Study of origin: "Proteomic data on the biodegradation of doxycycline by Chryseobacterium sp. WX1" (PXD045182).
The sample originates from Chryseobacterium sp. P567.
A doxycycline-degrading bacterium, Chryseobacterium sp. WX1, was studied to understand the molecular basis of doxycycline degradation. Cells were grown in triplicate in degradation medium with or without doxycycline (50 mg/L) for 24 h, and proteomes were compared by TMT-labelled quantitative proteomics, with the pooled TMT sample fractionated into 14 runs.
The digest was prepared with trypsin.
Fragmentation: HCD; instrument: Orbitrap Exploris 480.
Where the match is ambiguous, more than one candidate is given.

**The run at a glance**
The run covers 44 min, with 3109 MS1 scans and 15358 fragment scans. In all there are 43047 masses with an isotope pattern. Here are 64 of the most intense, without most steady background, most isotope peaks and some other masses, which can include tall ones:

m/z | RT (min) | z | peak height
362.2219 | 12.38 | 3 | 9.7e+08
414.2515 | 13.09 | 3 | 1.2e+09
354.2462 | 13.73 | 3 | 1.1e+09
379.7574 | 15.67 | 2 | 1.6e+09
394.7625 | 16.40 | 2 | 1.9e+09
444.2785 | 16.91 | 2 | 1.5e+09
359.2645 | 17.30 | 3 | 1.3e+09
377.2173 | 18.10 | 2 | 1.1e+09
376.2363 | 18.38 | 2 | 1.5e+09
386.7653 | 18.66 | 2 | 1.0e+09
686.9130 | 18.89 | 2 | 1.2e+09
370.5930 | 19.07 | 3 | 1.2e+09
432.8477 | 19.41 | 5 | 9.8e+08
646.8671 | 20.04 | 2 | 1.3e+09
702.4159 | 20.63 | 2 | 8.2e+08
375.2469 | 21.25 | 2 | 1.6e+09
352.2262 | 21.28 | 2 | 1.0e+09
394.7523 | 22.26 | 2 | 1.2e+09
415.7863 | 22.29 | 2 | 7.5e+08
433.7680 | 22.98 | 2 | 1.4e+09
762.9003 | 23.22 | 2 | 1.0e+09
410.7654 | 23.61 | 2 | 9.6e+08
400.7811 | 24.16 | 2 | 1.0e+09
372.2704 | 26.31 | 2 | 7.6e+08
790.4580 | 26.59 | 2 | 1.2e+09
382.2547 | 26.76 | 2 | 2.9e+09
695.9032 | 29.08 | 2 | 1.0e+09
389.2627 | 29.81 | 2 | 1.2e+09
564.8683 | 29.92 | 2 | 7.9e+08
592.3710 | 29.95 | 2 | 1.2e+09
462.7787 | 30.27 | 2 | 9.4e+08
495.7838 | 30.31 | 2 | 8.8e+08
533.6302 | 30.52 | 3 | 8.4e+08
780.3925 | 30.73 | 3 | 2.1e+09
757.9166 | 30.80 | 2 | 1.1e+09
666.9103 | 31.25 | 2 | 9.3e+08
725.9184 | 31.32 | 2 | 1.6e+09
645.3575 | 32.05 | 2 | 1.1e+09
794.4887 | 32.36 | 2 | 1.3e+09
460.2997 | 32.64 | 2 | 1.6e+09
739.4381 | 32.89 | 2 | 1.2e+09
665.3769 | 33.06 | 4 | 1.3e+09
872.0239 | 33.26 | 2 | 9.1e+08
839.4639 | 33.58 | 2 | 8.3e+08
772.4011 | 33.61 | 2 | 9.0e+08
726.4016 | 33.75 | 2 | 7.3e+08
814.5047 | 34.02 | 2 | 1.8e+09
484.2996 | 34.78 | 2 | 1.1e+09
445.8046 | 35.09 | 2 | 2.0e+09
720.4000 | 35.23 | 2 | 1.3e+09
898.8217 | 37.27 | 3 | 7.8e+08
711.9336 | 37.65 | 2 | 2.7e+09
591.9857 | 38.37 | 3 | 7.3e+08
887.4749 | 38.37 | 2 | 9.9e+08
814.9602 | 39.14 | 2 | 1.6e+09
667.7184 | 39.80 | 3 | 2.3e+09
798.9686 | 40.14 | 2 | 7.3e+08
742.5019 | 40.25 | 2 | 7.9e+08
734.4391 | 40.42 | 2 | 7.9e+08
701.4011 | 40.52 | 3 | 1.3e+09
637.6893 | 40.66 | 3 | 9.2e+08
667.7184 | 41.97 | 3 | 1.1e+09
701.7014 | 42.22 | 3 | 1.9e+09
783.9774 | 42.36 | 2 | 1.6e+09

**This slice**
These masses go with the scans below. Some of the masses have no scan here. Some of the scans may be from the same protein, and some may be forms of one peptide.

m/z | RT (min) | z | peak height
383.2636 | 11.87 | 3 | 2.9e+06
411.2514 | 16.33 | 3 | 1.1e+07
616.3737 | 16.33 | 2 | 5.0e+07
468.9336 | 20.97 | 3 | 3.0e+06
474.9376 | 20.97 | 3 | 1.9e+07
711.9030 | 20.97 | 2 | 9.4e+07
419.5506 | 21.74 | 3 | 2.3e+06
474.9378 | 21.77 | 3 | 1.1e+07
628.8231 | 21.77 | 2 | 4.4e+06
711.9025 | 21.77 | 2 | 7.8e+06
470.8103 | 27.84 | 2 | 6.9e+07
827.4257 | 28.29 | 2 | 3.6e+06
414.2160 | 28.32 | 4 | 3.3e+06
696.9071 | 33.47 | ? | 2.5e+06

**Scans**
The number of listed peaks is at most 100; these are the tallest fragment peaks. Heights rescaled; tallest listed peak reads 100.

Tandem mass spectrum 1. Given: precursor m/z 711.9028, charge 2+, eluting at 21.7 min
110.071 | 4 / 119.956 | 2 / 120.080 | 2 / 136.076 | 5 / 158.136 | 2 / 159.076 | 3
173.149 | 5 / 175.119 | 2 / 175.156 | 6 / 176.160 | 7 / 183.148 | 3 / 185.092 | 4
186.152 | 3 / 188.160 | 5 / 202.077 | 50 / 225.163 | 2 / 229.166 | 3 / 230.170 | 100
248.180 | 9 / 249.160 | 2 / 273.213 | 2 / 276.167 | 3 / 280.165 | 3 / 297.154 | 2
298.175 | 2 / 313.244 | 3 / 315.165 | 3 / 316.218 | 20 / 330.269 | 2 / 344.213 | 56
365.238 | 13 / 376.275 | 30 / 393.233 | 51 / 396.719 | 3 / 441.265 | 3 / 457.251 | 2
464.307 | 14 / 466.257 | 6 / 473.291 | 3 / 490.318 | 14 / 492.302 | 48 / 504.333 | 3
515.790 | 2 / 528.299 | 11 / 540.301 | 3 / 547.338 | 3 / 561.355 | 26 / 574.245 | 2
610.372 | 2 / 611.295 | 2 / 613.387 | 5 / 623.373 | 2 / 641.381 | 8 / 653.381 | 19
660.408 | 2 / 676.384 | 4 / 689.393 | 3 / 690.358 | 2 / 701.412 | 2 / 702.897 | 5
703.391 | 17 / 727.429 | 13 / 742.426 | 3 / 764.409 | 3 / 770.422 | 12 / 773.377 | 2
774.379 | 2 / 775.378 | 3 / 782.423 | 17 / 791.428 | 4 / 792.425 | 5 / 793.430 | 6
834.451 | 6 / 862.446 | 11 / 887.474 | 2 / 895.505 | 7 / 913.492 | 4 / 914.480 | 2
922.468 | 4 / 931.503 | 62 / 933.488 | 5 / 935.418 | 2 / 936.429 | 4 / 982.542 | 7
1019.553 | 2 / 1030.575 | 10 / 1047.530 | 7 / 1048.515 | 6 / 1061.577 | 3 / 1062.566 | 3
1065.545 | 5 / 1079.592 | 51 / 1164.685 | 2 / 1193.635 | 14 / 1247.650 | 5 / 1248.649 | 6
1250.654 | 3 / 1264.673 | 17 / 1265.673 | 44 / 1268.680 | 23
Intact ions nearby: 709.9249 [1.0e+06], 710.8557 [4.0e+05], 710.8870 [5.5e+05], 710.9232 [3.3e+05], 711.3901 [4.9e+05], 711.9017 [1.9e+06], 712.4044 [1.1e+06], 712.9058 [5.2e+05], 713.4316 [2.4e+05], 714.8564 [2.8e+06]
Labelled peaks:
y1	376.28
y2	504.33
y3	561.36
y4	676.38
y6	834.45
y7	931.50
y7^2+	466.26
y8	1030.58
y8^2+	515.79
b1	393.23
b2	492.30
b6	862.45
b8	1047.53
y7-H2O	913.49
y7-NH3	914.48
y7-H2O^2+	457.25
a1	365.24
a2	464.31
precursor-H2O^2+	702.90
precursor-NH3^2+	703.39
immonium Y	136.08
cleaved tag	230.17
Top candidate: (+229.16)-YVPGTDGQK(+229.16), almost certain
Protein: Tryptophan--tRNA ligase (trpS, A0A411DNV6, Chryseobacterium indologenes)

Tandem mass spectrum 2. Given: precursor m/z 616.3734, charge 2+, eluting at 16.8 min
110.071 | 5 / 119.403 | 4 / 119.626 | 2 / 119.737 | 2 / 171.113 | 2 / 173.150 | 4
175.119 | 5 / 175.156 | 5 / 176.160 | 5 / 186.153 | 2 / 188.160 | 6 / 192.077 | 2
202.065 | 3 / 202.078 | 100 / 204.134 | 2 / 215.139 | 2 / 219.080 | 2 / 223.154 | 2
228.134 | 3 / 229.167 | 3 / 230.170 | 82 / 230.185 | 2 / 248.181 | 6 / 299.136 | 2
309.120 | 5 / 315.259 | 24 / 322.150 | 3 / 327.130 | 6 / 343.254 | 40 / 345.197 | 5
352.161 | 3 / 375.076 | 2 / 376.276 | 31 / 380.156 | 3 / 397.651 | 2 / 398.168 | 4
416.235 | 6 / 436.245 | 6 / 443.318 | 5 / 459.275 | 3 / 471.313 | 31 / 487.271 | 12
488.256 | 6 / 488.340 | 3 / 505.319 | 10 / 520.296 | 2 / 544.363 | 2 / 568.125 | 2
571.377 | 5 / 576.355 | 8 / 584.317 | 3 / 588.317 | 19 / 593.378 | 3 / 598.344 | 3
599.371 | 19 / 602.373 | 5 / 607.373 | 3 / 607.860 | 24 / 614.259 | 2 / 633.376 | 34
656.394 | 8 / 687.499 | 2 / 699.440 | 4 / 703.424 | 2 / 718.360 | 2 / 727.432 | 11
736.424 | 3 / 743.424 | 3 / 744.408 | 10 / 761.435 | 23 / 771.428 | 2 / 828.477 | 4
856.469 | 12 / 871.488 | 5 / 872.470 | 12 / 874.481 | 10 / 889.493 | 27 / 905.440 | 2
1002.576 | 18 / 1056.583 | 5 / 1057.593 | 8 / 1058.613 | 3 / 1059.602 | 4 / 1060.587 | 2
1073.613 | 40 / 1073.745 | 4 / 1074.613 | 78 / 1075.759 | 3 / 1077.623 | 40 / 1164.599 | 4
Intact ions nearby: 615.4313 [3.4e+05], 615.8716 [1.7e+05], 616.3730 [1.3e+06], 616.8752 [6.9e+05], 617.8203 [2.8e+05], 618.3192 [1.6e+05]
Labelled peaks:
y1	376.28
y2	505.32
y3	576.36
y4	633.38
y5	761.44
y6	889.49
b1	343.25
b2	471.31
b3	599.37
b4	656.39
b5	727.43
b6	856.47
y5-H2O	743.42
y5-NH3	744.41
y6-H2O	871.49
y6-NH3	872.47
y6-H2O^2+	436.25
a1	315.26
a2	443.32
a3	571.38
a6	828.48
precursor-H2O^2+	607.37
precursor-NH3^2+	607.86
cleaved tag	230.17
Top candidate: (+229.16)-LQQGAEK(+229.16), almost certain
Protein: Tryptophan--tRNA ligase (trpS, A0A411DNV6, Chryseobacterium indologenes)

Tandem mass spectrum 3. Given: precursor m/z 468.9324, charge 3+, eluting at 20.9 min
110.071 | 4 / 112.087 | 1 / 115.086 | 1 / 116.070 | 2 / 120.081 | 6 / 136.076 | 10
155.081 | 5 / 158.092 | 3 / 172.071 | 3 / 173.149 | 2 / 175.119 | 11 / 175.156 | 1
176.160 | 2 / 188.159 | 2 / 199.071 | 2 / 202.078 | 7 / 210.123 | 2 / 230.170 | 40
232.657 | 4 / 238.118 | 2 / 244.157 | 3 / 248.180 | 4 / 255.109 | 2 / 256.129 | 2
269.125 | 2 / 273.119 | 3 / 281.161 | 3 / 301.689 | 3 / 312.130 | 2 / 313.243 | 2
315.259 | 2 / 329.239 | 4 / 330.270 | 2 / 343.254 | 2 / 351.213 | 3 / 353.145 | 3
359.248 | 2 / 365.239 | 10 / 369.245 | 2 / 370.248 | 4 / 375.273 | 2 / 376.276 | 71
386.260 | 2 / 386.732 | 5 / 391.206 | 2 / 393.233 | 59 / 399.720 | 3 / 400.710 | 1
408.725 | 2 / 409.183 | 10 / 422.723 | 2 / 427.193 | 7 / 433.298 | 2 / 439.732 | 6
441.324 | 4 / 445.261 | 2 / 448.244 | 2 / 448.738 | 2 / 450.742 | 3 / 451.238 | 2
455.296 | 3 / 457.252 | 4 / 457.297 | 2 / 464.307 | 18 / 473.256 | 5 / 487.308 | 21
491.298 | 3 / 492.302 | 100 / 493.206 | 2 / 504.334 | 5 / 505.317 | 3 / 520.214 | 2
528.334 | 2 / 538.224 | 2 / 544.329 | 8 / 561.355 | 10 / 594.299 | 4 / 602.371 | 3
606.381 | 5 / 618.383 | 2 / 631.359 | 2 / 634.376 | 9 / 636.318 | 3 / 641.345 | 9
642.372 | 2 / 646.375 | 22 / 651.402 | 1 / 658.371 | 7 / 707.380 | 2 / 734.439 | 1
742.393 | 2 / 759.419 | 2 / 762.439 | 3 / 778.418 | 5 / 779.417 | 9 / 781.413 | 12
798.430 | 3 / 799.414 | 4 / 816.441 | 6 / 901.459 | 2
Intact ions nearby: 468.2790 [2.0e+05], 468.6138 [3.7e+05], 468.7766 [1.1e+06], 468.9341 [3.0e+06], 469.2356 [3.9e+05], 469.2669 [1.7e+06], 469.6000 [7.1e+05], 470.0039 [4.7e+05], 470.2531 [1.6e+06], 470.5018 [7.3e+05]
Compared with scan 1, the neutral mass is about 18.02 Da lighter. Recurring here: that scan's b1, b2, y1, y2 and y3. Moved by the same mass, divided by the ion's charge: that scan's y4 to 658.37, y6 to 816.44, y7^2+ to 457.25.
Labelled peaks:
y1	376.28
y2	504.33
y3	561.36
y4	658.37
y5	759.42
y6	816.44
y6^2+	408.73
y7^2+	457.25
b1	393.23
b2	492.30
b4	646.38
b7	901.46
y1-NH3	359.25
y2-NH3	487.31
y2-NH3^2+	244.16
y3-NH3	544.33
y4-NH3	641.35
y5-NH3	742.39
y6-H2O	798.43
y6-NH3	799.41
y6-H2O^2+	399.72
y7-H2O^2+	448.24
y7-NH3^2+	448.74
a1	365.24
a2	464.31
a4	618.38
int(PG)	155.08
int(TD(-18.01))	199.07
int(PGT-H2O)	238.12
int(PGT)	256.13
int(PGTD(-18.01))	353.15
int(PGTD(-18.01)GQ)	538.22
immonium Y	136.08
cleaved tag	230.17
Top candidate: (+229.16)-YVPGTD(-18.01)GQK(+229.16), more likely than not; or (+229.16)-YVPGT(-18.01)DGQK(+229.16), less likely
Protein: Tryptophan--tRNA ligase (trpS, A0A411DNV6, Chryseobacterium indologenes)

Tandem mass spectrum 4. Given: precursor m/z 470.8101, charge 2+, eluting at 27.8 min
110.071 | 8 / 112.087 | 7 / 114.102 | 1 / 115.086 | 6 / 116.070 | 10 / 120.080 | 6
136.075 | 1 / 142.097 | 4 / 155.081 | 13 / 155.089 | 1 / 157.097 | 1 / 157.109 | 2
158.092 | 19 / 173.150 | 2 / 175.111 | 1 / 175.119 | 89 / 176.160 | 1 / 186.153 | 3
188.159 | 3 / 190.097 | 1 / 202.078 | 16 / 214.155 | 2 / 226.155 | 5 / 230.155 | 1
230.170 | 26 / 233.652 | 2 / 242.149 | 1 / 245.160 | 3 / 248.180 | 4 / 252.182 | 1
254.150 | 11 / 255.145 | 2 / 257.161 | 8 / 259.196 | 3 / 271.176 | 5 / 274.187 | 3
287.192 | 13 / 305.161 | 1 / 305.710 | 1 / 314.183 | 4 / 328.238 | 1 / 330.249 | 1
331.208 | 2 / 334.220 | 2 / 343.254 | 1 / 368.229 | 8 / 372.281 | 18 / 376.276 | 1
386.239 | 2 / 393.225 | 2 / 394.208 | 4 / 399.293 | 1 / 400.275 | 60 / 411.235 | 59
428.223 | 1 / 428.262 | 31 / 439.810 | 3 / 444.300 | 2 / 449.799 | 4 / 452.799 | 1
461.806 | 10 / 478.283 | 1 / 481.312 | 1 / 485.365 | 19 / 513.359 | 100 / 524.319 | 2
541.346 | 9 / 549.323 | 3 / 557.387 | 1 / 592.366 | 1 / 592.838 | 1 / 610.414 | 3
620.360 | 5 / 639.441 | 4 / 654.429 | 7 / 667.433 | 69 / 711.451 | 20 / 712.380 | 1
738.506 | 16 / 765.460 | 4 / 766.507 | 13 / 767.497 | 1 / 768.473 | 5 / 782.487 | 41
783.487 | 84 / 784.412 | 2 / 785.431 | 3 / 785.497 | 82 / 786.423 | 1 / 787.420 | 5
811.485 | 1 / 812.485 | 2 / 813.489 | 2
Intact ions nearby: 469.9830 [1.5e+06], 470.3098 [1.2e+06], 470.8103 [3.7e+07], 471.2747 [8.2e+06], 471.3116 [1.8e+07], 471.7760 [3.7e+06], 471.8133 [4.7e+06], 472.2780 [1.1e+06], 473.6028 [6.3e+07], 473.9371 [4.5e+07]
Labelled peaks:
y1	175.12
y2	274.19
y3	331.21
y4	428.26
y5	541.35
y5^2+	271.18
y6	654.43
b1	287.19
b2	400.28
b3	513.36
b4	610.41
b5	667.43
b6	766.51
y1-H2O	157.11
y1-NH3	158.09
y2-NH3	257.16
y3-NH3	314.18
y4-NH3	411.24
y5-NH3	524.32
a1	259.20
a2	372.28
a3	485.37
a5	639.44
a6	738.51
precursor-H2O^2+	461.81
int(PG)	155.08
int(GV)	157.10
int(PGV)	254.15
immonium R-NH3	112.09
cleaved tag	230.17
Top candidate: (+229.16)-GLIPGVR, almost certain
Protein: Small ribosomal subunit protein uS14 (rpsN, A0A0N0IVA5, Chryseobacterium indologenes)

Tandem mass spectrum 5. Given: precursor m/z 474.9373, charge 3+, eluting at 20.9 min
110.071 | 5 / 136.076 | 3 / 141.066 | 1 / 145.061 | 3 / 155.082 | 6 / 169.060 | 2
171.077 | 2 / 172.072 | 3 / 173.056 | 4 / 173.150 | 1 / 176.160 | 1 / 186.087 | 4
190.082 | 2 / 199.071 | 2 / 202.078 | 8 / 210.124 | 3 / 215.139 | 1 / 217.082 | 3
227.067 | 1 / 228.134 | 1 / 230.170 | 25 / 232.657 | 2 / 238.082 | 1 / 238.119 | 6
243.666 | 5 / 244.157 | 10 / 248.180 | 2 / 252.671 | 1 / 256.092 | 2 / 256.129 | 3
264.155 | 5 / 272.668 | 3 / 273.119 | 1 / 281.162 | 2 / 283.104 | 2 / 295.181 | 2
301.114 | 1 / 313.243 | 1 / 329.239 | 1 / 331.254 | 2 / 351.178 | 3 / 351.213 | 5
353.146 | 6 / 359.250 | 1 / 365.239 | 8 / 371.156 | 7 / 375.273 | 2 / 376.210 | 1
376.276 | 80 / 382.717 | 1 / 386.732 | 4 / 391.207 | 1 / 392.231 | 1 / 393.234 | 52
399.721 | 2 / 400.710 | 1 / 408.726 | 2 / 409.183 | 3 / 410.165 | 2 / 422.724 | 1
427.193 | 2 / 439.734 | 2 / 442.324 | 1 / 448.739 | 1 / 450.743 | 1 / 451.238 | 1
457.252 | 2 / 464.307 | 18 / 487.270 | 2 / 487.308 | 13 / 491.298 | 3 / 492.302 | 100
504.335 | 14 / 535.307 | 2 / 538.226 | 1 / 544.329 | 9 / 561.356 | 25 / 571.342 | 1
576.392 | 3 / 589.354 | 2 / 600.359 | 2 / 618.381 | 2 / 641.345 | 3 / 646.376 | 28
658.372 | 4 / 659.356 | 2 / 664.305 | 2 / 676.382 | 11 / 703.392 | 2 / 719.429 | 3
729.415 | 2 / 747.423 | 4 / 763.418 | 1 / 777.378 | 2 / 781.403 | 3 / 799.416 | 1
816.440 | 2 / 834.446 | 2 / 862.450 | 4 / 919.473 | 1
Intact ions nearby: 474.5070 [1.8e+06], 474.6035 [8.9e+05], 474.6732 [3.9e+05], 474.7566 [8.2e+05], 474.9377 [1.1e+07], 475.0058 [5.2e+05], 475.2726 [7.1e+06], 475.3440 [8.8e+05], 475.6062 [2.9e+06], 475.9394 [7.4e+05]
The same neutral mass as scan 1, in a different charge state. The peaks in common include that scan's b1, b2, b6, y1, y2, y3, y4 and y6.
Labelled peaks:
y1	376.28
y2	504.34
y2^2+	252.67
y3	561.36
y4	676.38
y6	834.45
b1	393.23
b2	492.30
b3	589.35
b4	646.38
b5	747.42
b6	862.45
b7	919.47
y1-NH3	359.25
y2-NH3	487.31
y2-NH3^2+	244.16
y3-NH3	544.33
y3-NH3^2+	272.67
y4-H2O	658.37
y4-NH3	659.36
y6-H2O	816.44
y6-H2O^2+	408.73
y7-H2O^2+	457.25
b3-H2O	571.34
b5-H2O	729.42
a1	365.24
a2	464.31
a4	618.38
a5	719.43
int(DG-CO)	145.06
int(PG)	155.08
int(DG)	173.06
int(GQ)	186.09
int(TD-H2O)	199.07
int(TD)	217.08
int(PGT-H2O)	238.12
int(PGT)	256.13
int(DGQ)	301.11
int(PGTD)	371.16
immonium Y	136.08
cleaved tag	230.17
Top candidate: (+229.16)-YVPGTDGQK(+229.16), almost certain
Protein: Tryptophan--tRNA ligase (trpS, A0A411DNV6, Chryseobacterium indologenes)

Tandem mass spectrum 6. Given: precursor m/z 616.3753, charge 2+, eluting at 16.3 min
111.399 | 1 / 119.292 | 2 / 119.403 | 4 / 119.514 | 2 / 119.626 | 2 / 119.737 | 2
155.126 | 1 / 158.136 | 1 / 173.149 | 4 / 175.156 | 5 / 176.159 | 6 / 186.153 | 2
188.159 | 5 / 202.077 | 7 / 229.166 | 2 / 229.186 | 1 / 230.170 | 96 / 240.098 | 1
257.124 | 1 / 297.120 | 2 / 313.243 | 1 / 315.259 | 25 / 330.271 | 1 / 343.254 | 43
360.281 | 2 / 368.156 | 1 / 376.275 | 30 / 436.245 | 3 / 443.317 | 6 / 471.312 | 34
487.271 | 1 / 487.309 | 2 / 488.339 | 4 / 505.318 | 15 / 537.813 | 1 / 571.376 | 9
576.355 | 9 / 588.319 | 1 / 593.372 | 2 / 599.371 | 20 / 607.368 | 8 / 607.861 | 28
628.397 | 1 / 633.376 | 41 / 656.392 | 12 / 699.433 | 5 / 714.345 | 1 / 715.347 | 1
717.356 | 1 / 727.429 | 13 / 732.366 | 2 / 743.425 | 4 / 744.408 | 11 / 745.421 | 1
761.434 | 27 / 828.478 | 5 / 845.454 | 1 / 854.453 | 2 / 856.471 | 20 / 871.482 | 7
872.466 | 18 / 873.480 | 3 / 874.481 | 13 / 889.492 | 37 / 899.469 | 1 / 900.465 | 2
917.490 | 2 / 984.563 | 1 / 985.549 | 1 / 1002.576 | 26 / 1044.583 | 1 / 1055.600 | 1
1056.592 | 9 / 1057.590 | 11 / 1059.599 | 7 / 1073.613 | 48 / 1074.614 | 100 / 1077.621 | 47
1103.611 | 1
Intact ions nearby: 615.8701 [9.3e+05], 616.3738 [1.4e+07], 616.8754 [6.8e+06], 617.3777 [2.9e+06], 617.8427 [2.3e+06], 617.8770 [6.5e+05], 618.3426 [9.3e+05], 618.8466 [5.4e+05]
The same precursor as scan 2. Shared peaks include that scan's b5, b6, y1, y2, y3, y4, y5 and y6.
Labelled peaks:
y1	376.28
y2	505.32
y3	576.36
y4	633.38
y5	761.43
y6	889.49
b1	343.25
b2	471.31
b3	599.37
b4	656.39
b5	727.43
b6	856.47
y2-H2O	487.31
y5-H2O	743.43
y5-NH3	744.41
y6-H2O	871.48
y6-NH3	872.47
y6-H2O^2+	436.25
a1	315.26
a2	443.32
a3	571.38
a4	628.40
a5	699.43
a6	828.48
precursor-H2O^2+	607.37
precursor-NH3^2+	607.86
int(QQ)	257.12
cleaved tag	230.17
Top candidate: (+229.16)-LQQGAEK(+229.16), almost certain
Protein: Tryptophan--tRNA ligase (trpS, A0A411DNV6, Chryseobacterium indologenes)

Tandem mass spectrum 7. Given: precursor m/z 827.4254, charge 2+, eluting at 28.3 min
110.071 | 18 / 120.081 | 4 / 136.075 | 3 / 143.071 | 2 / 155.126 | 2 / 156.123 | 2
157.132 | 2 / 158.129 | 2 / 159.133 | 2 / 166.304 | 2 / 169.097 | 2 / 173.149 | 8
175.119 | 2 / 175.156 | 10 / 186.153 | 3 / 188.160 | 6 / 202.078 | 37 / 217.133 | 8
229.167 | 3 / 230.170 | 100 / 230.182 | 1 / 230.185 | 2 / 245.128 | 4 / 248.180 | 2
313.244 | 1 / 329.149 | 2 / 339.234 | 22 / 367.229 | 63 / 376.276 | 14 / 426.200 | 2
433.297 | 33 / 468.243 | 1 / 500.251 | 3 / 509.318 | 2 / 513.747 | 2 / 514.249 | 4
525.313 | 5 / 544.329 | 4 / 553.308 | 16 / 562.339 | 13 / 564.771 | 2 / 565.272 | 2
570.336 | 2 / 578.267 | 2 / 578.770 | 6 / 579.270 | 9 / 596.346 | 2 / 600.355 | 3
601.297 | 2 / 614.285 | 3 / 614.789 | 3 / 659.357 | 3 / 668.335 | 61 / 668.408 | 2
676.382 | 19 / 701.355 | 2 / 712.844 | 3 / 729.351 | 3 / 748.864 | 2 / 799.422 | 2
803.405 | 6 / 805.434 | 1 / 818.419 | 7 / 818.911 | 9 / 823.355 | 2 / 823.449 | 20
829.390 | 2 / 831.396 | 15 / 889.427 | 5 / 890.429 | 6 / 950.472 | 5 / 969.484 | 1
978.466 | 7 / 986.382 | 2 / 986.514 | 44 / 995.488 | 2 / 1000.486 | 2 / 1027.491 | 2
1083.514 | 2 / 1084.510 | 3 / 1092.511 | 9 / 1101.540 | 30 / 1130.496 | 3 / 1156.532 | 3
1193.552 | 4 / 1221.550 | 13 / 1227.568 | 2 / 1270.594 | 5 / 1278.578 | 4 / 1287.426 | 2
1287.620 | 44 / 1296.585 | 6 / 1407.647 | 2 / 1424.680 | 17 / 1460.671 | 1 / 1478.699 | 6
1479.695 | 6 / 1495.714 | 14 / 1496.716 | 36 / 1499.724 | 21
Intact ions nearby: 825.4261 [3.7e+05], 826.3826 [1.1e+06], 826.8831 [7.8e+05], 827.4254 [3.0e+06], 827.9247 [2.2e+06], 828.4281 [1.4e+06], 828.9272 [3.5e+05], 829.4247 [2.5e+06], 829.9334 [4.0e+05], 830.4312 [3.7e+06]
Labelled peaks:
y1	376.28
y2	433.30
y3	562.34
y4	676.38
y5	823.45
y6	986.51
y7	1101.54
y8	1287.62
b1	367.23
b2	553.31
b3	668.34
b4	831.40
b5	978.47
b6	1092.51
b7	1221.55
b8	1278.58
y3-H2O	544.33
y4-NH3	659.36
y5-H2O	805.43
y6-NH3	969.48
y7-NH3	1084.51
y8-NH3	1270.59
a1	339.23
a2	525.31
a4	803.41
a5	950.47
a7	1193.55
precursor-H2O^2+	818.42
precursor-NH3^2+	818.91
immonium H	110.07
immonium F	120.08
immonium Y	136.08
cleaved tag	230.17
Top candidate: (+229.16)-HWDYFNEGK(+229.16), almost certain
Protein: S9 family peptidase (EU348_10170, A0A411DME2, Chryseobacterium indologenes)

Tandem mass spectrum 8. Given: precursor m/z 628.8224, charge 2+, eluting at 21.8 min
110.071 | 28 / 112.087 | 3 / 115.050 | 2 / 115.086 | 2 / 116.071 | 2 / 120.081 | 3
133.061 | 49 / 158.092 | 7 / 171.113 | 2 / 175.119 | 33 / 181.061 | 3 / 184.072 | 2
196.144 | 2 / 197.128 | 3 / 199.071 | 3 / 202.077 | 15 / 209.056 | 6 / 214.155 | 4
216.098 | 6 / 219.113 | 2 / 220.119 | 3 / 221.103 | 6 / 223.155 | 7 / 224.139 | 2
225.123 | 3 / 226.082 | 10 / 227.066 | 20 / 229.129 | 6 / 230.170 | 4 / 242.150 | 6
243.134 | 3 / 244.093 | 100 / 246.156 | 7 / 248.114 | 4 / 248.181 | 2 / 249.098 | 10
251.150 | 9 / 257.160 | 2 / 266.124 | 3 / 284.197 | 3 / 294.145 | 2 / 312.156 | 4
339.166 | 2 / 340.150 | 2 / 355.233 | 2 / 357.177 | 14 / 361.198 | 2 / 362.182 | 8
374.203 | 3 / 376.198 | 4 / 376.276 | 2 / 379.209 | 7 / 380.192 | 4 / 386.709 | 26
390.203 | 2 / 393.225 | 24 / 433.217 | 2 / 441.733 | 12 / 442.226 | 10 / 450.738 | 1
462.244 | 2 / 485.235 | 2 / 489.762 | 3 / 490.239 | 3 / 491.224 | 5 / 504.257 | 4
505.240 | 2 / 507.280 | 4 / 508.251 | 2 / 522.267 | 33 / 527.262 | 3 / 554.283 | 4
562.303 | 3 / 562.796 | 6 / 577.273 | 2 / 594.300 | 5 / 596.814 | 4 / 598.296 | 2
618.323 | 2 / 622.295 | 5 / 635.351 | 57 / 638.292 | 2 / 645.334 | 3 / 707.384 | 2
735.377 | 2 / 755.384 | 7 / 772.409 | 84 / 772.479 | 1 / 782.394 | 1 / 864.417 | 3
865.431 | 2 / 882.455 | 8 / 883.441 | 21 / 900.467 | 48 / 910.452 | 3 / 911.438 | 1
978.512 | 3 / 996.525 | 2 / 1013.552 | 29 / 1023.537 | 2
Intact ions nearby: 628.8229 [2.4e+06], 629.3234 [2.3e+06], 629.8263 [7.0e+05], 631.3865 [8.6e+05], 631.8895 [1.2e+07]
Labelled peaks:
y1	175.12
y2	246.16
y3	393.23
y4	522.27
y5	635.35
y6	772.41
y6^2+	386.71
y7	900.47
y7^2+	450.74
y8	1013.55
y8^2+	507.28
b2	244.09
b3	357.18
b4	485.24
b5	622.30
b6	735.38
b7	864.42
y1-NH3	158.09
y2-NH3	229.13
y3-NH3	376.20
y4-H2O	504.26
y4-NH3	505.24
y5-NH3	618.32
y6-NH3	755.38
y7-H2O	882.46
y7-NH3	883.44
y7-H2O^2+	441.73
y7-NH3^2+	442.23
y8-NH3	996.53
y9-H2O^2+	562.30
y9-NH3^2+	562.80
b2-H2O	226.08
b2-NH3	227.07
b3-H2O	339.17
b3-NH3	340.15
a2	216.10
a5	594.30
a6	707.38
int(QL-CO)	214.16
int(FA)	219.11
int(HL-CO)	223.16
int(LE-H2O)	225.12
int(QL)	242.15
int(LE)	243.13
int(HL)	251.15
int(QH)	266.12
int(HLE-H2O)	362.18
int(LQH)	379.21
int(HLE)	380.19
int(LEF)	390.20
int(QHLE)	508.25
int(HLEF)	527.26
immonium H	110.07
immonium R-NH3	112.09
immonium F	120.08
Top candidate: DQLQHLEFAR, almost certain
Protein: Tryptophan--tRNA ligase (trpS, A0A411DNV6, Chryseobacterium indologenes)

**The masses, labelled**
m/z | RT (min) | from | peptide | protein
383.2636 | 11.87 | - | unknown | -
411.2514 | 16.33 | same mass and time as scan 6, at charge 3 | (+229.16)-LQQGAEK(+229.16) | trpS
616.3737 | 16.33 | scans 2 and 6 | (+229.16)-LQQGAEK(+229.16) | trpS
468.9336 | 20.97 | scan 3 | (+229.16)-YVPGTD(-18.01)GQK(+229.16) (site uncertain) | trpS
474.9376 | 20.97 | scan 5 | (+229.16)-YVPGTDGQK(+229.16) | trpS
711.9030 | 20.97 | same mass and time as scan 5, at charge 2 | (+229.16)-YVPGTDGQK(+229.16) | trpS
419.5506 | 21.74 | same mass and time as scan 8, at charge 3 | DQLQHLEFAR | trpS
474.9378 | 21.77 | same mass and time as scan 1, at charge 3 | (+229.16)-YVPGTDGQK(+229.16) | trpS
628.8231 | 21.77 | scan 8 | DQLQHLEFAR | trpS
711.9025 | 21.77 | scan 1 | (+229.16)-YVPGTDGQK(+229.16) | trpS
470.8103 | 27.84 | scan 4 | (+229.16)-GLIPGVR | rpsN
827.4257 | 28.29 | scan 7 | (+229.16)-HWDYFNEGK(+229.16) | S9 family peptidase (A0A411DME2)
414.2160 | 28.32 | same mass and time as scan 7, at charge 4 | (+229.16)-HWDYFNEGK(+229.16) | S9 family peptidase (A0A411DME2)
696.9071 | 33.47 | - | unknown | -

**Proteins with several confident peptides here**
- Scans 1, 2, 3, 5, 6 and 8: 3 peptides of Tryptophan--tRNA ligase (trpS, A0A411DNV6, Chryseobacterium indologenes). These scans cover residues 148-157, 184-192 and 298-304 of its 322 residues.